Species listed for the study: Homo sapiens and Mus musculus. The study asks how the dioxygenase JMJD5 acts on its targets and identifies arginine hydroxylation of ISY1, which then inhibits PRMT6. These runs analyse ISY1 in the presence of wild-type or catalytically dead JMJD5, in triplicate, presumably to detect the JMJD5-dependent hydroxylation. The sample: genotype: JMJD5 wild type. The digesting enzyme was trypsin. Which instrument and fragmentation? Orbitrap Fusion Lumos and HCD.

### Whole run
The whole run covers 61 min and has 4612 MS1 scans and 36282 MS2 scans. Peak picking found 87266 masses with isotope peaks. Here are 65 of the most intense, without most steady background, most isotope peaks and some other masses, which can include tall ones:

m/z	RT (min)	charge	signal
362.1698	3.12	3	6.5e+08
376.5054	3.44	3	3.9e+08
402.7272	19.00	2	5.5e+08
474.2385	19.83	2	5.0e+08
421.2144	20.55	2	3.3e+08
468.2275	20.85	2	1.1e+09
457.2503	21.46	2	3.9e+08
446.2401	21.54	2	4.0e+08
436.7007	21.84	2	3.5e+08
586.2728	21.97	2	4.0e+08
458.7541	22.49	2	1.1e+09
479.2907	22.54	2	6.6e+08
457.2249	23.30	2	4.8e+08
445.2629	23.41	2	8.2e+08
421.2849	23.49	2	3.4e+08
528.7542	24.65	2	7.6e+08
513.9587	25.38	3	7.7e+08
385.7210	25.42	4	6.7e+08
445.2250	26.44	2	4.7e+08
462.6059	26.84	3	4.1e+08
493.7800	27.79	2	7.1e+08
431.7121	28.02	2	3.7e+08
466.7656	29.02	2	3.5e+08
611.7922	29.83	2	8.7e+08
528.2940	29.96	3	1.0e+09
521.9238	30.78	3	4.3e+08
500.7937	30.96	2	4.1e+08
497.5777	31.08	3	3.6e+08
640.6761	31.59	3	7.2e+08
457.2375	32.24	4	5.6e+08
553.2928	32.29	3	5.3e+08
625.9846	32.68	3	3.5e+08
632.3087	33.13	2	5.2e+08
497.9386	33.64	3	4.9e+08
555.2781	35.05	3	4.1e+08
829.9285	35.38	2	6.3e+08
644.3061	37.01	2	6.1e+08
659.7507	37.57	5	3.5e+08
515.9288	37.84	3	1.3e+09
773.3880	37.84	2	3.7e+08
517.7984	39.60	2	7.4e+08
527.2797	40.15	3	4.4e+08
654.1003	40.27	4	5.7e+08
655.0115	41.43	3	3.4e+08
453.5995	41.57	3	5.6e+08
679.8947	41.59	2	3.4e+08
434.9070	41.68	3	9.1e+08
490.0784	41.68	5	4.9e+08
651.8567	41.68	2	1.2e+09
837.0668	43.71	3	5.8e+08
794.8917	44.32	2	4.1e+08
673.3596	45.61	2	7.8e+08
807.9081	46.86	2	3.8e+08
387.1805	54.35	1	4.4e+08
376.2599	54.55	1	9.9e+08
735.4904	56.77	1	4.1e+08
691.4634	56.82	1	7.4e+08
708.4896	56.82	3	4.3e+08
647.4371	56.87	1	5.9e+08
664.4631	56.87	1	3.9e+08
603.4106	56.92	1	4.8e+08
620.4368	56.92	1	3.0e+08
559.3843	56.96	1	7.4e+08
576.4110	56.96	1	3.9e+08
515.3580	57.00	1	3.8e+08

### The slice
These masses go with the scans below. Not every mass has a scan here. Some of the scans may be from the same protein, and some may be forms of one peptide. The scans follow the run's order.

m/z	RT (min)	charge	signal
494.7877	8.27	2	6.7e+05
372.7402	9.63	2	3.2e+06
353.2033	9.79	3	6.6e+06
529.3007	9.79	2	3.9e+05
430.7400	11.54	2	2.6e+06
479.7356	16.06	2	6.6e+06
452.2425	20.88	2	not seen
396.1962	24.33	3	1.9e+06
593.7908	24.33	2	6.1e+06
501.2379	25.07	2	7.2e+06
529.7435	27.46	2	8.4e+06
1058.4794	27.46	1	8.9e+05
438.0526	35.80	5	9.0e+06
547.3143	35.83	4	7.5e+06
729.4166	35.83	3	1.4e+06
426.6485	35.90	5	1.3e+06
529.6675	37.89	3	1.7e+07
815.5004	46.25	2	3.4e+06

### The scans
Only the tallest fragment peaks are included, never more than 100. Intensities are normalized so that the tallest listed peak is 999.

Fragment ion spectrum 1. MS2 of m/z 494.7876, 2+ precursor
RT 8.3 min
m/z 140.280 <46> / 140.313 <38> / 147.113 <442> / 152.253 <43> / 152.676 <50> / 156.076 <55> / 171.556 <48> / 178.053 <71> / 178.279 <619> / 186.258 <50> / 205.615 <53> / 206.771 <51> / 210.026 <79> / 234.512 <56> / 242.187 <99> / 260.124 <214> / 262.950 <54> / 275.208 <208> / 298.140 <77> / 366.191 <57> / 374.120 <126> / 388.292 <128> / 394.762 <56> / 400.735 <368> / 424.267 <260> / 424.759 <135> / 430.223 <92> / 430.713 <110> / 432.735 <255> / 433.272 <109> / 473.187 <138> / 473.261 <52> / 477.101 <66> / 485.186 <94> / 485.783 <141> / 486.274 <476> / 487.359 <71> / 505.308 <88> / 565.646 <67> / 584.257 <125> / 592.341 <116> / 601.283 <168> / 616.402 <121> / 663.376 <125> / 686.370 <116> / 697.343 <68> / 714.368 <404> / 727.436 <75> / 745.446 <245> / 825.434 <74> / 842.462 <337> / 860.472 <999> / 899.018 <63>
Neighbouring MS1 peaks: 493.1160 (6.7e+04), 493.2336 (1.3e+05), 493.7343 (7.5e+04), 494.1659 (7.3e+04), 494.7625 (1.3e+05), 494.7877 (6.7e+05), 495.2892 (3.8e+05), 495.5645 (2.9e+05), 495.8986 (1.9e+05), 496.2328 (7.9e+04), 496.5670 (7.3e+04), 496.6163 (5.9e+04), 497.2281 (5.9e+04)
Peak identities: 147.113 y(1) | 242.187 internal-LK | 275.208 y(2) | 374.120 internal-DEE | 388.292 y(3) | 473.187 internal-DEEV | 485.186 b(4)-NH3 | 485.783 precursor-H2O 2+ | 486.274 precursor-NH3 2+ | 487.359 y(4) | 584.257 b(5)-NH3 | 601.283 b(5) | 616.402 y(5) | 686.370 a(6) | 697.343 b(6)-NH3 | 714.368 b(6) | 727.436 y(6)-H2O | 745.446 y(6) | 825.434 b(7)-NH3 | 842.462 b(7) | 860.472 y(7)
Possible identities:
- KDEEVLKK (0.99)
Source protein: Spliceosome RNA helicase DDX39B (DDX39B, Q13838) (or a close relative)

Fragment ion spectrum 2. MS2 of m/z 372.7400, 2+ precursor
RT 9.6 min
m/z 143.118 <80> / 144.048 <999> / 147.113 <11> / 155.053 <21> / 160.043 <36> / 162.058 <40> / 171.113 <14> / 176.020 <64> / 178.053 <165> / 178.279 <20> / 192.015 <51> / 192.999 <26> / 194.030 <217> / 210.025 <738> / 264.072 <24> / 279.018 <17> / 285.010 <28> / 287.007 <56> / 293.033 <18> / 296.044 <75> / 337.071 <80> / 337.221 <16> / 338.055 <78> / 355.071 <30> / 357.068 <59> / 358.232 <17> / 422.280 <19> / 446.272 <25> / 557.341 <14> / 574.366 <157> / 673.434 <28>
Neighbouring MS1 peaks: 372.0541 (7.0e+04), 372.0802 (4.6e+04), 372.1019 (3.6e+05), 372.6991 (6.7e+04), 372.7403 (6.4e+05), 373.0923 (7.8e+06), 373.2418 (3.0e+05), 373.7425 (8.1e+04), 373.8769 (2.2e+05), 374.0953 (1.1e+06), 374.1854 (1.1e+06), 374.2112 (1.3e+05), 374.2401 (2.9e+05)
Peak identities: 143.118 a(2) | 147.113 y(1) | 171.113 b(2) | 337.221 y(6) 2+ | 557.341 y(5)-NH3 | 574.366 y(5) | 673.434 y(6)
Possible identities:
- AVTRIGK (0.85)
Source protein: MLX-interacting protein (MLXIP, Q9HAP2)

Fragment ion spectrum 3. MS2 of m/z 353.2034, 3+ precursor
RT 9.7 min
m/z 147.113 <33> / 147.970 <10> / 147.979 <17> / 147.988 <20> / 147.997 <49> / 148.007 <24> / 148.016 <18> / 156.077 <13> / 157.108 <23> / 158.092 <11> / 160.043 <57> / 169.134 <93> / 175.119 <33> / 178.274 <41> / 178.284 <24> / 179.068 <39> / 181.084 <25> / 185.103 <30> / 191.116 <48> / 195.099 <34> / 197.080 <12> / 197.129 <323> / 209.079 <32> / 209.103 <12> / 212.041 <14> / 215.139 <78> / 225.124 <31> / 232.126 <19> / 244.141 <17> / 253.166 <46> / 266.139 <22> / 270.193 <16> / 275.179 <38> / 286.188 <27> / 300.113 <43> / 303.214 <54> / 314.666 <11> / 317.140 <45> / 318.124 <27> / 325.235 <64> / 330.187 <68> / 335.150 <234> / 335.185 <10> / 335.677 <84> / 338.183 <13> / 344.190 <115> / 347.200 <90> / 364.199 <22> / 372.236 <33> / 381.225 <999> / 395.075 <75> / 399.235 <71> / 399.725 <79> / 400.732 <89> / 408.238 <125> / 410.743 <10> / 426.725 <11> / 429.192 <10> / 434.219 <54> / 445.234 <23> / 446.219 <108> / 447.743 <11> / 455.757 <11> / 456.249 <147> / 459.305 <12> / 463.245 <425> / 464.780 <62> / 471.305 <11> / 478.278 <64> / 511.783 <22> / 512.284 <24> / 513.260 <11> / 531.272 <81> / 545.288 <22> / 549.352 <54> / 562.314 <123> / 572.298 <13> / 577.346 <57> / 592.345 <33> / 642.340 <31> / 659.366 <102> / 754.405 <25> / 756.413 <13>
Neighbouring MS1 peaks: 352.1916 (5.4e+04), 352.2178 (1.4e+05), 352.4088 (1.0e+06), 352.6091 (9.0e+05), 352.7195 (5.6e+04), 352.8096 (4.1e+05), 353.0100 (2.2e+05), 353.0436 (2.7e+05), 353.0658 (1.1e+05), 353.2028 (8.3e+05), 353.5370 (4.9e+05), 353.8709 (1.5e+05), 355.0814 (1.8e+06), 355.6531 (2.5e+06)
Peak identities: 147.113 y(1) | 169.134 internal-PV-CO | 191.116 b(3)-H2O 2+ | 197.129 internal-PV | 215.139 a(2) | 225.124 b(2)-H2O | 232.126 y(3) 2+ | 270.193 internal-IR | 286.188 y(2)-NH3 | 303.214 y(2) | 317.140 internal-C[Carbamidomethyl]R | 330.187 y(5) 2+ | 347.200 precursor-H2O 3+ | 381.225 b(3)-H2O | 399.235 b(3) | 399.725 y(6)-NH3 2+ | 408.238 y(6) 2+ | 445.234 y(3)-H2O | 446.219 y(3)-NH3 | 456.249 b(7) 2+ | 463.245 y(3) | 464.780 y(7) 2+ | 478.278 b(4)-H2O | 513.260 internal-RPVC[Carbamidomethyl] | 545.288 y(4)-NH3 | 562.314 y(4) | 577.346 b(5)-H2O | 642.340 y(5)-NH3 | 659.366 y(5)
Possible identities:
- EIRPVC[Carbamidomethyl]RK (0.99)
Source protein: Spliceosome RNA helicase DDX39B (DDX39B, Q13838) (or a close relative)

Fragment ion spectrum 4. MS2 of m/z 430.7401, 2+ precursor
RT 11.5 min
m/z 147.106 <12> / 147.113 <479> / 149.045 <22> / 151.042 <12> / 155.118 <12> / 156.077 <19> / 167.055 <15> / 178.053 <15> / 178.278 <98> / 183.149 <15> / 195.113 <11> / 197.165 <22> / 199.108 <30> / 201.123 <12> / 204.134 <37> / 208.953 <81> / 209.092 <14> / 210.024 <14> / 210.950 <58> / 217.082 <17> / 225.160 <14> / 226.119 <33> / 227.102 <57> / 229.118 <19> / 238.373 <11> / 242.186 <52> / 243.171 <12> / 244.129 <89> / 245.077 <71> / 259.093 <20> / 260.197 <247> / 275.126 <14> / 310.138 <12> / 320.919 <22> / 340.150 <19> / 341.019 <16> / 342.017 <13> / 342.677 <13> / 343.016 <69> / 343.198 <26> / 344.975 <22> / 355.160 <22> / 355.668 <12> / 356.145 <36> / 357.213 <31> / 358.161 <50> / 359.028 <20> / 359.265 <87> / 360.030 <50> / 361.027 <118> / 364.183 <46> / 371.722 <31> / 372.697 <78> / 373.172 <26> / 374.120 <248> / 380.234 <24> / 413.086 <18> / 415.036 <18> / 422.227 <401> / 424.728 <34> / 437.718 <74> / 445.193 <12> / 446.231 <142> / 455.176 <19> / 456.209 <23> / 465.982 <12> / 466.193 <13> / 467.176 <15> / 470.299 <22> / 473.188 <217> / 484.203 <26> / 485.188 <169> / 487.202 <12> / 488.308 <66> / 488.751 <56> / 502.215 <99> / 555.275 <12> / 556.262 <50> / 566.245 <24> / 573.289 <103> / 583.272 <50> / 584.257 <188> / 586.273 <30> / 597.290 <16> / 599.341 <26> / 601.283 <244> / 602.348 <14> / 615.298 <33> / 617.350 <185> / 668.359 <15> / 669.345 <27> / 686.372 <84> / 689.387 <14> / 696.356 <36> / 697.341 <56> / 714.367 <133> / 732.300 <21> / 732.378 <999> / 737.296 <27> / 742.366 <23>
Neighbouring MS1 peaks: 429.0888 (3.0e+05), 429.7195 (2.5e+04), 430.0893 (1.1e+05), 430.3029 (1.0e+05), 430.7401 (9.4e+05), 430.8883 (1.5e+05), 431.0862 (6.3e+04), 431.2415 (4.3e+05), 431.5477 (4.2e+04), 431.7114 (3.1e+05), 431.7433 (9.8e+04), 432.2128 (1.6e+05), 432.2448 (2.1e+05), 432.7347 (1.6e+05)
Relative to scan 1, the neutral mass is about 128.10 Da lighter. Shared peaks include that scan's b(5), b(6) and y(1). Shifted by that mass: scan 1's y(3) to 260.197 (y(2) here), y(4) to 359.265 (y(3) here), y(5) to 488.308 (y(4) here), y(6) to 617.350 (y(5) here), y(7) to 732.378 (y(6) here).
Peak identities: 147.113 y(1) | 201.123 internal-EV-CO | 217.082 internal-DE-CO | 226.119 b(2)-H2O | 227.102 b(2)-NH3 | 229.118 internal-EV | 242.186 y(2)-H2O | 243.171 y(2)-NH3 | 244.129 b(2) | 245.077 internal-DE | 259.093 internal-EE | 260.197 y(2) | 340.150 internal-EEV-H2O | 355.160 b(3)-H2O | 356.145 b(3)-NH3 | 358.161 internal-EEV | 359.265 y(3) | 373.172 b(3) | 374.120 internal-DEE | 422.227 precursor-NH3 2+ | 470.299 y(4)-H2O | 473.188 internal-DEEV | 484.203 b(4)-H2O | 485.188 b(4)-NH3 | 488.308 y(4) | 502.215 b(4) | 573.289 a(5) | 583.272 b(5)-H2O | 584.257 b(5)-NH3 | 599.341 y(5)-H2O | 601.283 b(5) | 617.350 y(5) | 686.372 a(6) | 696.356 b(6)-H2O | 697.341 b(6)-NH3 | 714.367 b(6) | 732.378 y(6)
Possible identities:
- KDEEVLK (0.99)
Source protein: Spliceosome RNA helicase DDX39B (DDX39B, Q13838) (or a close relative)

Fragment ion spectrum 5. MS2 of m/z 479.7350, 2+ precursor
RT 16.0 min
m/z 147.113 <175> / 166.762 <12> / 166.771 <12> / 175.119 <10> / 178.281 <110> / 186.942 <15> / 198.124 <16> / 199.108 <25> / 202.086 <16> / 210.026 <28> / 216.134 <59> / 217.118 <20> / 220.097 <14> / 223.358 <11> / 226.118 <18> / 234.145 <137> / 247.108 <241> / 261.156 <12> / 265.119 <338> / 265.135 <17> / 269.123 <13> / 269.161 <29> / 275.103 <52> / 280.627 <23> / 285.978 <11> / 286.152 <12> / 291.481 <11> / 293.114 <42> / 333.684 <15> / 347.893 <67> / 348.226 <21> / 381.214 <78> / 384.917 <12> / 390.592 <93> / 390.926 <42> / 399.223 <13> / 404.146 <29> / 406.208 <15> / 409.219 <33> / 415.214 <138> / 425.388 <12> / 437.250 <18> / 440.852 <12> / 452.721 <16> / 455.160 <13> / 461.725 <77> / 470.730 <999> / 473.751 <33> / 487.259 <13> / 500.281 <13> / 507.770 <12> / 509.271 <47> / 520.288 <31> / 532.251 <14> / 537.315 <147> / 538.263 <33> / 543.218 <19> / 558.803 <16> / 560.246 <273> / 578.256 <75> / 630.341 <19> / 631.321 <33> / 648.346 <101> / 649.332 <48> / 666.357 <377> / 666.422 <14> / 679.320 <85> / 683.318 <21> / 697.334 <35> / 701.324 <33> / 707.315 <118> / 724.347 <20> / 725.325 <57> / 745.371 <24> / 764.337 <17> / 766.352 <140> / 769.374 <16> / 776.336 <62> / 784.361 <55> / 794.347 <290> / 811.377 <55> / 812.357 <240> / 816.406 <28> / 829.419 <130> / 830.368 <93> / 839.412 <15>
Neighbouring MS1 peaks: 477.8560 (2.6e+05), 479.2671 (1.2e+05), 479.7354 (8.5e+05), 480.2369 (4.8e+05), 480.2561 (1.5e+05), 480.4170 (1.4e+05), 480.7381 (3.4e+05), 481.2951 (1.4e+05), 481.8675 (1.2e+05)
Peak identities: 147.113 y(1) | 216.134 y(2)-H2O | 217.118 y(2)-NH3 | 234.145 y(2) | 265.119 a(2) | 269.161 y(4) 2+ | 275.103 b(2)-H2O | 280.627 b(4)-H2O 2+ | 286.152 internal-ER | 293.114 b(2) | 333.684 y(5) 2+ | 381.214 y(3) | 404.146 b(3)-H2O | 406.208 y(6)-H2O 2+ | 415.214 y(6) 2+ | 470.730 precursor-H2O 2+ | 520.288 y(4)-NH3 | 537.315 y(4) | 560.246 b(4)-H2O | 578.256 b(4) | 648.346 y(5)-H2O | 649.332 y(5)-NH3 | 666.357 y(5) | 697.334 a(5) | 707.315 b(5)-H2O | 725.325 b(5) | 784.361 a(6) | 794.347 b(6)-H2O | 812.357 b(6) | 829.419 y(6)
Possible identities:
- EYERFSK (0.99)
Source protein: Spliceosome RNA helicase DDX39B (DDX39B, Q13838) (or a close relative)

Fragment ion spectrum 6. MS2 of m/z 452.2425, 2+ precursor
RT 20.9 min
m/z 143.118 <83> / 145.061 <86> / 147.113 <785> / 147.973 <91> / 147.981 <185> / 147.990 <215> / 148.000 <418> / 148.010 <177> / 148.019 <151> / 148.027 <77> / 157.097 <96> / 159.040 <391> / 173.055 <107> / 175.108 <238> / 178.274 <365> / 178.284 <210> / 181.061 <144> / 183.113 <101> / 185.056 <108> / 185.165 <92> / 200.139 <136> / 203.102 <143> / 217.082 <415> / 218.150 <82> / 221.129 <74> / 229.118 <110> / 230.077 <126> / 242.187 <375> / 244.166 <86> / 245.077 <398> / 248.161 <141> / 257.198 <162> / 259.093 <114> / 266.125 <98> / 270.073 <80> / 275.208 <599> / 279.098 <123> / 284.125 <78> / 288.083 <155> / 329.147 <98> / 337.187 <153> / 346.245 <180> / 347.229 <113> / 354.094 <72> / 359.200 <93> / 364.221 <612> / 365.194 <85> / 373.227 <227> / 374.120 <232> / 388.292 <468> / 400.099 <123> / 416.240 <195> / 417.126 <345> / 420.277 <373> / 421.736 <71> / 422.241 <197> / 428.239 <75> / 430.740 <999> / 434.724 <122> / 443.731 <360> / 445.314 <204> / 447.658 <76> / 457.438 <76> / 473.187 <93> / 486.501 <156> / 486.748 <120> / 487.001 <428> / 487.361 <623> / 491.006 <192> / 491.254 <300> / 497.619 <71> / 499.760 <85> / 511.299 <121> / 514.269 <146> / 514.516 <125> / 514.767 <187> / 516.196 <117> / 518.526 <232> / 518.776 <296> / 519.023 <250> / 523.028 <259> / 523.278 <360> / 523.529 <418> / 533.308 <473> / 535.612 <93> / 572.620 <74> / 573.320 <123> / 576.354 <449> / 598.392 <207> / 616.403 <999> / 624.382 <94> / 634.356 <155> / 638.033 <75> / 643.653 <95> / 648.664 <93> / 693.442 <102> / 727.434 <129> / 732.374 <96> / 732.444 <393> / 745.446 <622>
Relative to scan 1, this peptide measures about 85.09 Da lighter. Shared peaks include scan 1's y(1), y(2), y(3), y(4), y(5) and y(6). Shifted by that mass: that scan's b(5) to 516.196 (b(4) here).
Peak identities: 147.113 y(1) | 159.040 b(1) | 257.198 y(2)-H2O | 270.073 b(2)-H2O | 275.208 y(2) | 288.083 b(2) | 364.221 y(6)-H2O 2+ | 373.227 y(6) 2+ | 388.292 y(3) | 417.126 b(3) | 443.731 precursor-NH3 2+ | 487.361 y(4) | 516.196 b(4) | 598.392 y(5)-H2O | 616.403 y(5) | 727.434 y(6)-H2O | 745.446 y(6)
Possible identities:
- [Carbamyl]-DEEVLKK (0.90)
Source protein: Spliceosome RNA helicase DDX39B (DDX39B, Q13838) (or a close relative)

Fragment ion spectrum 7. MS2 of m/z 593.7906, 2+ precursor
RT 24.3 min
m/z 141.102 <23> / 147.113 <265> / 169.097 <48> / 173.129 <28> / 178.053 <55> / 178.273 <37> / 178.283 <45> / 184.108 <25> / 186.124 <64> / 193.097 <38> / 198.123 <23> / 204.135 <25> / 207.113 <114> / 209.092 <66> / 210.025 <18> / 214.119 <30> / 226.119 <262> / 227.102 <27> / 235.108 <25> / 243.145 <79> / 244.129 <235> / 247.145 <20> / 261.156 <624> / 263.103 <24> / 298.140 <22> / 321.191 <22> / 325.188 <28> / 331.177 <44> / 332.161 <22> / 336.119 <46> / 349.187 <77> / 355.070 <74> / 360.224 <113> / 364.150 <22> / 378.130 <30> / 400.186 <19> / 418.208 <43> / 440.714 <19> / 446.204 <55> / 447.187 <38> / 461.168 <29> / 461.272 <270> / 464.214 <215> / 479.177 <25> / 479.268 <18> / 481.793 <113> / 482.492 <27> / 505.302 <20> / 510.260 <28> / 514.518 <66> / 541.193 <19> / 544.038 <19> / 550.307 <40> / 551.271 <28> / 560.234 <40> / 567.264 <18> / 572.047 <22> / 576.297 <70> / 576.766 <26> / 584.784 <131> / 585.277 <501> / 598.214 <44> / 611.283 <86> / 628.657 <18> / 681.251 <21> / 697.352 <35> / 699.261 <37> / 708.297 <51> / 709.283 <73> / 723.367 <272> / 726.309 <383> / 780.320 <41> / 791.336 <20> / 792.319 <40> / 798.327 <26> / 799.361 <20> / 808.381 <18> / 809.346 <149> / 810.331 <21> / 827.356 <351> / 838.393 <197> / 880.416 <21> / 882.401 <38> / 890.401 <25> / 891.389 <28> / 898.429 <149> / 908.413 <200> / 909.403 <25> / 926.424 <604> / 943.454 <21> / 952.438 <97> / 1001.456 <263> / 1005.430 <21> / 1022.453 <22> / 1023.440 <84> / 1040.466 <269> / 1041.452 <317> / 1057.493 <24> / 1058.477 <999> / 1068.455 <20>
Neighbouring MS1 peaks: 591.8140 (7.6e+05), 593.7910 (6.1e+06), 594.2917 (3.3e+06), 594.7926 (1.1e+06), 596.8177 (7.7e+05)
Peak identities: 147.113 y(1) | 169.097 b(2)-NH3 | 186.124 b(2) | 214.119 internal-VN | 235.108 internal-DF-CO | 243.145 y(2)-H2O | 244.129 y(2)-NH3 | 261.156 y(2) | 263.103 internal-DF | 321.191 a(3) | 331.177 b(3)-H2O | 332.161 b(3)-NH3 | 336.119 internal-GYD | 349.187 b(3) | 360.224 y(3) | 364.150 internal-FDT | 378.130 internal-DFD | 446.204 b(4)-H2O | 447.187 b(4)-NH3 | 461.272 y(4) | 464.214 b(4) | 479.177 internal-DFDT | 541.193 internal-YDFD | 576.297 y(5) | 584.784 precursor-H2O 2+ | 585.277 precursor-NH3 2+ | 611.283 b(5) | 708.297 b(6)-H2O | 709.283 b(6)-NH3 | 723.367 y(6) | 726.309 b(6) | 799.361 a(7) | 809.346 b(7)-H2O | 810.331 b(7)-NH3 | 827.356 b(7) | 838.393 y(7) | 898.429 a(8) | 908.413 b(8)-H2O | 909.403 b(8)-NH3 | 926.424 b(8) | 1001.456 y(8) | 1022.453 b(9)-H2O | 1023.440 b(9)-NH3 | 1040.466 b(9) | 1041.452 y(9)-NH3 | 1058.477 y(9)
Possible identities:
- KGYDFDTVNK (0.99)
Source protein: MLX-interacting protein (MLXIP, Q9HAP2)

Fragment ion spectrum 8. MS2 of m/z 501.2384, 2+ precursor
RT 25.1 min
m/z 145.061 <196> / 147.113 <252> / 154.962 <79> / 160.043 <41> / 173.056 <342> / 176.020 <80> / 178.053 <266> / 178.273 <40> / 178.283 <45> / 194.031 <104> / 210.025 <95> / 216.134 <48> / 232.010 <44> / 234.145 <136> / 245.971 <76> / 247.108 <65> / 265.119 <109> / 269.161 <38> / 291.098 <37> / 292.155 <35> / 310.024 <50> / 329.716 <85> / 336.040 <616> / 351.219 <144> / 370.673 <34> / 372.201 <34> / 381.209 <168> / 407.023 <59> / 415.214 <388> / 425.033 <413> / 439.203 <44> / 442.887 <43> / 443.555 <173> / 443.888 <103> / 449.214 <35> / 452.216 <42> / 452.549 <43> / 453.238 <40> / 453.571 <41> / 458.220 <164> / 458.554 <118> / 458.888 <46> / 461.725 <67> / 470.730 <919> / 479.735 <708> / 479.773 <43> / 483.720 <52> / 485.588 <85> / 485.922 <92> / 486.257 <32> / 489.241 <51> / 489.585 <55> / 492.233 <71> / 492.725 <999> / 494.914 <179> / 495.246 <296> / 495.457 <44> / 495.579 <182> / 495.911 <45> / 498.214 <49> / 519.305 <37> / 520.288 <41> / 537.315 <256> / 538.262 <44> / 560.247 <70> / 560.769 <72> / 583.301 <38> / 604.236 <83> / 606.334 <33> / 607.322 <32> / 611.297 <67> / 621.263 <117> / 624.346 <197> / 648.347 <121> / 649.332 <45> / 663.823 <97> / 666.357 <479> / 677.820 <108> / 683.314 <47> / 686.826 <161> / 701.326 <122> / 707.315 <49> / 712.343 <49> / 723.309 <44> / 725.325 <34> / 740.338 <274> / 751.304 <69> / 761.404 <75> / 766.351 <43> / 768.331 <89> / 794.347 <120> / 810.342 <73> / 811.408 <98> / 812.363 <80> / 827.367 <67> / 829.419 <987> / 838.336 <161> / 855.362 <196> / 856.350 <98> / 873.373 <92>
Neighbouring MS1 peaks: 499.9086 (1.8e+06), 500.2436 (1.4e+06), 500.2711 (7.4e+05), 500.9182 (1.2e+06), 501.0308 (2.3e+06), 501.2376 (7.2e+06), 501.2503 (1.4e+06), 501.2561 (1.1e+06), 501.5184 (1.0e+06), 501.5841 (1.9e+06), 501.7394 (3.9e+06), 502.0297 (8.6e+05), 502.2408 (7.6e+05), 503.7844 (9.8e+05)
Relative to scan 5, the neutral mass is about 43.01 Da heavier. The peaks in common include that scan's y(1), y(2), y(3), y(4), y(4) 2+, y(5), y(6) and y(6) 2+. Moved by the same mass: scan 5's b(4) to 621.263, b(5) to 768.331, b(6) to 855.362.
Peak identities: 145.061 a(1) | 147.113 y(1) | 173.056 b(1) | 216.134 y(2)-H2O | 234.145 y(2) | 269.161 y(4) 2+ | 381.209 y(3) | 415.214 y(6) 2+ | 449.214 internal-YER | 492.233 precursor-H2O 2+ | 492.725 precursor-NH3 2+ | 519.305 y(4)-H2O | 520.288 y(4)-NH3 | 537.315 y(4) | 604.236 b(4)-NH3 | 621.263 b(4) | 648.347 y(5)-H2O | 649.332 y(5)-NH3 | 666.357 y(5) | 740.338 a(5) | 751.304 b(5)-NH3 | 768.331 b(5) | 811.408 y(6)-H2O | 827.367 a(6) | 829.419 y(6) | 838.336 b(6)-NH3 | 855.362 b(6)
Possible identities:
- [Carbamyl]-EYERFSK (0.90)
Source protein: Spliceosome RNA helicase DDX39B (DDX39B, Q13838) (or a close relative)

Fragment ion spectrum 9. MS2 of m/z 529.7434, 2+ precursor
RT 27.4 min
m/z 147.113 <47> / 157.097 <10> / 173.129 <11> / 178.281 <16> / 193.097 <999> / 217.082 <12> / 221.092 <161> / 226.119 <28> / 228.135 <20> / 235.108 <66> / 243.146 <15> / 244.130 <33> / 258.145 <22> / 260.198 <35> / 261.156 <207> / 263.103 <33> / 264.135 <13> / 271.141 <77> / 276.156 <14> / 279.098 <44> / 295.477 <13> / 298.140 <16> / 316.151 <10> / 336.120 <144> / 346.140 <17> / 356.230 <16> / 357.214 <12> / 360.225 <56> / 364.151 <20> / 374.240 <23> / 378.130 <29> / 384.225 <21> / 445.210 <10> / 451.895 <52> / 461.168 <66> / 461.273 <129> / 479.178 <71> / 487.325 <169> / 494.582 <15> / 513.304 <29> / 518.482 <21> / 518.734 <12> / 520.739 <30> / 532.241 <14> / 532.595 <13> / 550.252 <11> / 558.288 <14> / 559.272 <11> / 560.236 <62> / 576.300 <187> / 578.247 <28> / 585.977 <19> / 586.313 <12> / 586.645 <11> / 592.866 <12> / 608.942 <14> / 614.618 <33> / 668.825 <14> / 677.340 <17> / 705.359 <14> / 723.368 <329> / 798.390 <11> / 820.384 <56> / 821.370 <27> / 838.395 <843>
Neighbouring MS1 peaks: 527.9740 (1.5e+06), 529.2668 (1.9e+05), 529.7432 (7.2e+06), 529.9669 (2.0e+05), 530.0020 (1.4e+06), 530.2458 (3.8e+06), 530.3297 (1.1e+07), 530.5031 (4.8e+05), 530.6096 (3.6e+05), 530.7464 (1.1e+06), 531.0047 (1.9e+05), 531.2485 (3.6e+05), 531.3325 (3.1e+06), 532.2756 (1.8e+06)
Relative to scan 7, this peptide measures about 128.09 Da lighter. Recurring here: scan 7's y(1), y(2), y(3), y(4), y(5), y(6) and y(7). Moved by the same mass: scan 7's b(3) to 221.092 (b(2) here), b(4) to 336.120 (b(3) here).
Peak identities: 147.113 y(1) | 193.097 a(2) | 217.082 internal-DT | 221.092 b(2) | 235.108 internal-DF-CO | 243.146 y(2)-H2O | 244.130 y(2)-NH3 | 261.156 y(2) | 263.103 internal-DF | 279.098 internal-YD | 298.140 internal-DTV-H2O | 316.151 internal-DTV | 336.120 b(3) | 346.140 internal-FDT-H2O | 360.225 y(3) | 364.151 internal-FDT | 378.130 internal-DFD | 461.273 y(4) | 479.178 internal-DFDT | 520.739 precursor-H2O 2+ | 558.288 y(5)-H2O | 559.272 y(5)-NH3 | 576.300 y(5) | 705.359 y(6)-H2O | 723.368 y(6) | 820.384 y(7)-H2O | 821.370 y(7)-NH3 | 838.395 y(7)
Possible identities:
- GYDFDTVNK (0.99)
Source protein: MLX-interacting protein (MLXIP, Q9HAP2)

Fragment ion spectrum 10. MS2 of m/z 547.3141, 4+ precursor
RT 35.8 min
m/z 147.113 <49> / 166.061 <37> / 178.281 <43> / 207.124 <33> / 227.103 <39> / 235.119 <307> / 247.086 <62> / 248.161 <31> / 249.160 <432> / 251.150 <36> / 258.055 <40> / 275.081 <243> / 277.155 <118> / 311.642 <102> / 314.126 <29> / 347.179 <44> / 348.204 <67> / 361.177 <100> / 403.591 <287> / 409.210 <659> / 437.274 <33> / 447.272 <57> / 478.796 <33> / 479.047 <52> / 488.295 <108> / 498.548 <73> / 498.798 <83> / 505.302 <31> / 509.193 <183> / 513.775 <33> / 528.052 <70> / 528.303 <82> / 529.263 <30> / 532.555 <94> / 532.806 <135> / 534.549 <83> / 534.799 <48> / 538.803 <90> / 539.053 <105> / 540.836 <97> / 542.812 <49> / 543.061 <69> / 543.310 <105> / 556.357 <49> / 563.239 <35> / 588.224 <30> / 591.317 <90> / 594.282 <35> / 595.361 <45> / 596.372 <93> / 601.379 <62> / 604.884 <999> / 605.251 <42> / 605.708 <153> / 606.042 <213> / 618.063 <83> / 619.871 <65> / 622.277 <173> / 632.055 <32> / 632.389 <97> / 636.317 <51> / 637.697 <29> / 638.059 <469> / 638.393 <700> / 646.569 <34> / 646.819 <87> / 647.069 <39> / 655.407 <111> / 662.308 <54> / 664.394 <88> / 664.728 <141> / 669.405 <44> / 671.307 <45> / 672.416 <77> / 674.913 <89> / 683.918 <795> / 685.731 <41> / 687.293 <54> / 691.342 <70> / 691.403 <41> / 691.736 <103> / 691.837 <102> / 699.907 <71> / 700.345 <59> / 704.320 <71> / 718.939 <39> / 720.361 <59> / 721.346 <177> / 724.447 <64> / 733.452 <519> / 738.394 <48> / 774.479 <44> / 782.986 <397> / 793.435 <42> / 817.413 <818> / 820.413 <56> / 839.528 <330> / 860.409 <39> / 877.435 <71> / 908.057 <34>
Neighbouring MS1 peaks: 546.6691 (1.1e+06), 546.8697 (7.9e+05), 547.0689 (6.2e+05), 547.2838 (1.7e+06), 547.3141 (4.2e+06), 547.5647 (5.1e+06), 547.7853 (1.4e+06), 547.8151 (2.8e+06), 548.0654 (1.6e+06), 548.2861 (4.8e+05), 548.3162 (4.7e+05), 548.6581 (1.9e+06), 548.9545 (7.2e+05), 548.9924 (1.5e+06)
Peak identities: 147.113 y(1) | 207.124 internal-PH-CO | 235.119 internal-PH | 247.086 a(2) | 251.150 internal-HI | 258.055 b(2)-NH3 | 275.081 b(2) | 311.642 b(5) 2+ | 348.204 internal-PHI | 361.177 b(6) 2+ | 403.591 y(11) 3+ | 437.274 y(12) 3+ | 447.272 internal-PHIV | 478.796 y(18) 4+ | 479.047 y(18) 4+ 13C | 488.295 y(4) | 509.193 b(4) | 529.263 b(10)-H2O 2+ | 542.812 precursor-H2O 4+ | 543.061 precursor-NH3 4+ | 543.310 precursor-NH3 4+ 13C | 556.357 y(10) 2+ | 594.282 a(5) | 596.372 y(11)-NH3 2+ | 601.379 y(5) | 604.884 y(11) 2+ | 605.251 b(5)-NH3 | 605.708 y(17) 3+ | 606.042 y(17) 3+ 13C | 622.277 b(5) | 636.317 b(12)-NH3 2+ | 638.059 y(18) 3+ | 638.393 y(18) 3+ 13C | 655.407 y(12) 2+ | 672.416 y(6) | 674.913 y(13)-H2O 2+ | 683.918 y(13) 2+ | 691.403 y(19) 3+ | 704.320 b(6)-NH3 | 721.346 b(6) | 724.447 y(14)-H2O 2+ | 733.452 y(14) 2+ | 774.479 y(15)-NH3 2+ | 782.986 y(15) 2+ | 793.435 b(15) 2+ | 820.413 b(7) | 839.528 y(16) 2+ | 860.409 b(8)-NH3 | 877.435 b(8) | 908.057 y(17) 2+
Possible identities:
- NC[Carbamidomethyl]PHIVVGTPGRILALARNK (0.99)
Source protein: Spliceosome RNA helicase DDX39B (DDX39B, Q13838)

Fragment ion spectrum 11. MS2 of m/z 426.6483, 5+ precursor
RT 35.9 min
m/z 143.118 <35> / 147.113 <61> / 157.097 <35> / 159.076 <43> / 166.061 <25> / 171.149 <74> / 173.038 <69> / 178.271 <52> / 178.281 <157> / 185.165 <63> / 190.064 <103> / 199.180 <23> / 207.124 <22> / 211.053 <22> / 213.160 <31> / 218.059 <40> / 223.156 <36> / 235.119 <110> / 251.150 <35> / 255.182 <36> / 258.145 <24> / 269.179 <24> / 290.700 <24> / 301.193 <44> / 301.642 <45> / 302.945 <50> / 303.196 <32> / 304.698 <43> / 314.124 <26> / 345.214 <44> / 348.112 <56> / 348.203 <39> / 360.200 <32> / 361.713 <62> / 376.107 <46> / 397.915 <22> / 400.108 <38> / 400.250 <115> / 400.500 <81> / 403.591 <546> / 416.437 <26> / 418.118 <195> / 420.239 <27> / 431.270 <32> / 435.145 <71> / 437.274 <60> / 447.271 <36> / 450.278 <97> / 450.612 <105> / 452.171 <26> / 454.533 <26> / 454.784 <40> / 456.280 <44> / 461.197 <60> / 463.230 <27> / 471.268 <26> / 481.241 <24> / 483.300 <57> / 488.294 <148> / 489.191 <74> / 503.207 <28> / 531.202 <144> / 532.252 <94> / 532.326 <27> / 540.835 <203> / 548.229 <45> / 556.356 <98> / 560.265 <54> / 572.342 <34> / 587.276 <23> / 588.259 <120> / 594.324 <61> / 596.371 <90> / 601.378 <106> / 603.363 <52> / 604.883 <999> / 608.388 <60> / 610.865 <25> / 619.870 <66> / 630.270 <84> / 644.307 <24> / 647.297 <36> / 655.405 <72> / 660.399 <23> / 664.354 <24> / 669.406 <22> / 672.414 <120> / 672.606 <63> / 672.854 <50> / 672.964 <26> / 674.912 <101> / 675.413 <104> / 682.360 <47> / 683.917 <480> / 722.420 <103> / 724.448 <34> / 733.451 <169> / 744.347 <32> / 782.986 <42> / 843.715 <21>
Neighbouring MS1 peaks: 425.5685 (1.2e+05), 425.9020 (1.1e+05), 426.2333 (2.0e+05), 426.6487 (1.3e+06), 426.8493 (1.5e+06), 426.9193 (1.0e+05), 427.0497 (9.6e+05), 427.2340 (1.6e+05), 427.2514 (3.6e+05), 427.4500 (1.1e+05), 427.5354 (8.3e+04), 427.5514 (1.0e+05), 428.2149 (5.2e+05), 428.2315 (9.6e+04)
Against scan 10, this peptide measures about 57.02 Da lighter. Recurring here: scan 10's y(10) 2+, y(11) 2+, y(11) 3+, y(12) 2+, y(12) 3+, y(13) 2+, y(14) 2+ and y(15) 2+. Shifted by that mass: scan 10's b(2) to 218.059, b(4) to 452.171.
Peak identities: 147.113 y(1) | 157.097 internal-VG | 159.076 internal-GT | 185.165 internal-IV-CO | 190.064 a(2) | 207.124 internal-PH-CO | 213.160 internal-IV | 218.059 b(2) | 223.156 internal-HI-CO | 235.119 internal-PH | 251.150 internal-HI | 258.145 internal-VGT | 301.193 y(5) 2+ | 348.203 internal-PHI | 403.591 y(11) 3+ | 435.145 b(4)-NH3 | 437.274 y(12) 3+ | 447.271 internal-PHIV | 452.171 b(4) | 456.280 y(13) 3+ | 471.268 y(4)-NH3 | 488.294 y(4) | 548.229 b(5)-NH3 | 556.356 y(10) 2+ | 596.371 y(11)-NH3 2+ | 601.378 y(5) | 603.363 internal-PHIVVG | 604.883 y(11) 2+ | 608.388 internal-PGRILA | 647.297 b(6)-NH3 | 655.405 y(12) 2+ | 664.354 b(13)-NH3 2+ | 672.414 y(6) | 674.912 y(13)-H2O 2+ | 675.413 y(13)-H2O 2+ 13C | 683.917 y(13) 2+ | 724.448 y(14)-H2O 2+ | 733.451 y(14) 2+ | 782.986 y(15) 2+
Possible identities:
- NCPHIVVGTPGRILALARNK (0.99)
Source protein: Spliceosome RNA helicase DDX39B (DDX39B, Q13838)

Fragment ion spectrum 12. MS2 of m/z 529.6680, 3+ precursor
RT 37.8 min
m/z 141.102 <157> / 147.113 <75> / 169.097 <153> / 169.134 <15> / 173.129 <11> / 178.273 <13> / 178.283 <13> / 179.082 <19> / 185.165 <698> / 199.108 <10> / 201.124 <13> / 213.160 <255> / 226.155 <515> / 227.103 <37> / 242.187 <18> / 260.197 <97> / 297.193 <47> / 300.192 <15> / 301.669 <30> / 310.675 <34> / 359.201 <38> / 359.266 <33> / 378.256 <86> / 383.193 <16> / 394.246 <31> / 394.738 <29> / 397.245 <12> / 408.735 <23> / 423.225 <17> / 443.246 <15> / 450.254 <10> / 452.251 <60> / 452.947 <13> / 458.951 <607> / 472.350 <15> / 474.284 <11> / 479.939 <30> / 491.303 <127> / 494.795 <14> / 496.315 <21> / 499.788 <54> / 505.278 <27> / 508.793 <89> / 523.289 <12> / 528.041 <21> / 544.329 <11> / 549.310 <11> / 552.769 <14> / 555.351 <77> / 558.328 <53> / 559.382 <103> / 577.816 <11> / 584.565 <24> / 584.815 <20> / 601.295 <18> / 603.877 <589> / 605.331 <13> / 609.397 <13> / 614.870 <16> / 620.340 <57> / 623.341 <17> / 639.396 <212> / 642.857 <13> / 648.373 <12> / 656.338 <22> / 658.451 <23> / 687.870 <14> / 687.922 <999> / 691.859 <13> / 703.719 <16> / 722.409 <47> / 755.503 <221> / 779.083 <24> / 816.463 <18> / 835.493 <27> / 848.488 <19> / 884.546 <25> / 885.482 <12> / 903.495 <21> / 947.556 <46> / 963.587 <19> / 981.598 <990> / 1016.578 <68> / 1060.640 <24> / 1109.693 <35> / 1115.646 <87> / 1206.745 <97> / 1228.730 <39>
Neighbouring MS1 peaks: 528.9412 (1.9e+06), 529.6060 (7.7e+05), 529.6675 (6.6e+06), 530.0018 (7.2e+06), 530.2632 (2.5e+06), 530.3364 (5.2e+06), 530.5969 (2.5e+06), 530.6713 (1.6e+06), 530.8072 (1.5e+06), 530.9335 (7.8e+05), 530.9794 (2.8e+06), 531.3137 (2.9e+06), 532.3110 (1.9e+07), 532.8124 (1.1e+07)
Peak identities: 141.102 internal-PA-CO | 147.113 y(1) | 169.097 internal-PA | 173.129 internal-SL-CO | 185.165 a(2) | 199.108 internal-PE-CO | 201.124 internal-SL | 213.160 b(2) | 226.155 internal-PK | 227.103 internal-PE | 242.187 y(2)-H2O | 260.197 y(2) | 297.193 internal-APK | 300.192 internal-VSL | 359.266 y(3) | 378.256 y(7) 2+ | 394.246 internal-PAPK | 397.245 internal-PVSL | 423.225 internal-PEPV | 452.251 internal-PKPE | 458.951 y(13) 3+ | 472.350 y(4) | 491.303 y(9) 2+ | 496.315 internal-PVSLV | 555.351 y(10) 2+ | 558.328 b(11) 2+ | 559.382 y(5) | 603.877 y(11) 2+ | 609.397 internal-PVSLVL | 614.870 b(12) 2+ | 620.340 internal-PAPKPE | 623.341 internal-PEPVSL | 639.396 y(12) 2+ | 648.373 internal-PKPEPV | 658.451 y(6) | 687.922 y(13) 2+ | 755.503 y(7) | 884.546 y(8) | 963.587 y(9)-H2O | 981.598 y(9) | 1109.693 y(10) | 1115.646 b(11) | 1206.745 y(11) | 1228.730 b(12)
Possible identities:
- IVPAPKPEPVSLVLK (0.99)
Source protein: MLX-interacting protein (MLXIP, Q9HAP2)

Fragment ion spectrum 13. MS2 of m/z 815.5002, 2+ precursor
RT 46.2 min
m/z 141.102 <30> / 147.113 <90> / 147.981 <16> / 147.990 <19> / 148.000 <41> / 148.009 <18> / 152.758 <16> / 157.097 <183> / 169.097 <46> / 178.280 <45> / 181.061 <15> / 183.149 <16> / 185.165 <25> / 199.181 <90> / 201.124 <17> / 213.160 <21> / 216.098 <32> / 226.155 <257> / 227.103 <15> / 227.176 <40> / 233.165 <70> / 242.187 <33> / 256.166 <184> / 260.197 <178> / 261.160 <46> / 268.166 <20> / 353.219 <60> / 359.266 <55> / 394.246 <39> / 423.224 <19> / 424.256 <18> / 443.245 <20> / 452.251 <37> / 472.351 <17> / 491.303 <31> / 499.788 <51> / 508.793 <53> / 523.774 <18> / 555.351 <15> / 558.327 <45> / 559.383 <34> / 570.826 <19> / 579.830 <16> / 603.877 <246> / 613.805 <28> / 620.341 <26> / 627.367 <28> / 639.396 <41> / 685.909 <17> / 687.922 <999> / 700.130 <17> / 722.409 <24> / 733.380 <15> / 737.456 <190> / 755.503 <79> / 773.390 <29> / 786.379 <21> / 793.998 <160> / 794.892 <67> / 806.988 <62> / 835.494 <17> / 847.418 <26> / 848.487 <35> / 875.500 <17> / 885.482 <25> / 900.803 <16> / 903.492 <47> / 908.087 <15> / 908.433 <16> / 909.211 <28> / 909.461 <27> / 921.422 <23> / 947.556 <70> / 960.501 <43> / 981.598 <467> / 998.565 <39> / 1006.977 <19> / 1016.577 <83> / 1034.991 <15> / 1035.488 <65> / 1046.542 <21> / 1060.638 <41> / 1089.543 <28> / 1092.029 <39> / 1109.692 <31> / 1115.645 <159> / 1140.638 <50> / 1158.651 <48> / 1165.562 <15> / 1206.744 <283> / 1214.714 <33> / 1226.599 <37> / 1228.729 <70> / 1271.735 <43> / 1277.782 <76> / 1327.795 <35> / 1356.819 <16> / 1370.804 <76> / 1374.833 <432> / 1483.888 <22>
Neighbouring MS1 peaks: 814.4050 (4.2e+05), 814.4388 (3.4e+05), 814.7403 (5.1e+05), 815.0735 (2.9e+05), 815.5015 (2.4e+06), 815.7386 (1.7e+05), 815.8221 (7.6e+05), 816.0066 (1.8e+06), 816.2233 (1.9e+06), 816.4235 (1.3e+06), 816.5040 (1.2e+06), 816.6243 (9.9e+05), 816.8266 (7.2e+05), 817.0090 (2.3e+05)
Compared with scan 12, the neutral mass is about 43.00 Da heavier. The peaks in common include scan 12's y(9), y(9) 2+, y(10), y(10) 2+, y(11), y(11) 2+, y(12) 2+ and y(13) 2+. Shifted by that mass, divided by the ion's charge: that scan's b(2) to 256.166, b(11) to 1158.651, b(11) 2+ to 579.830, b(12) to 1271.735.
Peak identities: 141.102 internal-PA-CO | 147.113 y(1) | 157.097 b(1) | 169.097 internal-PA | 185.165 internal-LV-CO | 201.124 internal-SL | 213.160 internal-LV | 226.155 internal-PK | 227.103 internal-PE | 242.187 y(2)-H2O | 256.166 b(2) | 260.197 y(2) | 268.166 internal-VPA | 353.219 b(3) | 359.266 y(3) | 394.246 internal-PAPK | 423.224 internal-PEPV | 424.256 b(4) | 452.251 internal-PKPE | 472.351 y(4) | 491.303 y(9) 2+ | 555.351 y(10) 2+ | 559.383 y(5) | 570.826 b(11)-H2O 2+ | 579.830 b(11) 2+ | 603.877 y(11) 2+ | 620.341 internal-PAPKPE | 627.367 b(12)-H2O 2+ | 639.396 y(12) 2+ | 685.909 b(13) 2+ | 687.922 y(13) 2+ | 737.456 y(14) 2+ | 755.503 y(7) | 806.988 precursor-NH3 2+ | 875.500 b(8) | 981.598 y(9) | 1109.692 y(10) | 1140.638 b(11)-H2O | 1158.651 b(11) | 1206.744 y(11) | 1271.735 b(12) | 1277.782 y(12) | 1356.819 y(13)-H2O | 1370.804 b(13) | 1374.833 y(13) | 1483.888 b(14)
Possible identities:
- [Carbamyl]-IVPAPKPEPVSLVLK (0.80)
Source protein: MLX-interacting protein (MLXIP, Q9HAP2), if the peptide is right

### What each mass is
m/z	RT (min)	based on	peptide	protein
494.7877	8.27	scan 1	KDEEVLKK	DDX39B (or a close relative)
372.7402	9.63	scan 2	AVTRIGK	MLXIP
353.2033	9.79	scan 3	EIRPVC[Carbamidomethyl]RK	DDX39B (or a close relative)
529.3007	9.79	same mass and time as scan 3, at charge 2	EIRPVC[Carbamidomethyl]RK	DDX39B (or a close relative)
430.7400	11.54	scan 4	KDEEVLK	DDX39B (or a close relative)
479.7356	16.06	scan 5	EYERFSK	DDX39B (or a close relative)
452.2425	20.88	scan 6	[Carbamyl]-DEEVLKK	DDX39B (or a close relative)
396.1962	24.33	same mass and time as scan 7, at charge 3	KGYDFDTVNK	MLXIP
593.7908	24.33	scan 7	KGYDFDTVNK	MLXIP
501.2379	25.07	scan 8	[Carbamyl]-EYERFSK	DDX39B (or a close relative)
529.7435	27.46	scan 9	GYDFDTVNK	MLXIP
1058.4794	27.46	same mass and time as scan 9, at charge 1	GYDFDTVNK	MLXIP
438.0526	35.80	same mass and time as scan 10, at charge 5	NC[Carbamidomethyl]PHIVVGTPGRILALARNK	DDX39B
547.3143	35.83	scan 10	NC[Carbamidomethyl]PHIVVGTPGRILALARNK	DDX39B
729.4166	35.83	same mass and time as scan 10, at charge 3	NC[Carbamidomethyl]PHIVVGTPGRILALARNK	DDX39B
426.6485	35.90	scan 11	NCPHIVVGTPGRILALARNK	DDX39B
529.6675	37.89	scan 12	IVPAPKPEPVSLVLK	MLXIP
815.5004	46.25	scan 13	[Carbamyl]-IVPAPKPEPVSLVLK (uncertain)	MLXIP, if the peptide is right

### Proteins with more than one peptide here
- Scans 1, 3, 4, 5, 6, 8, 10 and 11: 6 peptides of Spliceosome RNA helicase DDX39B (DDX39B, Q13838). These scans cover residues 132-138, 156-183 and 234-241 of its 428 residues. 5 of the peptides could also come from a close relative.
- Scans 2, 7, 9 and 12: 4 peptides of MLX-interacting protein (MLXIP, Q9HAP2). These scans cover residues 95-104, 557-571 and 908-914 of its 919 residues. Scan 13 may belong here too.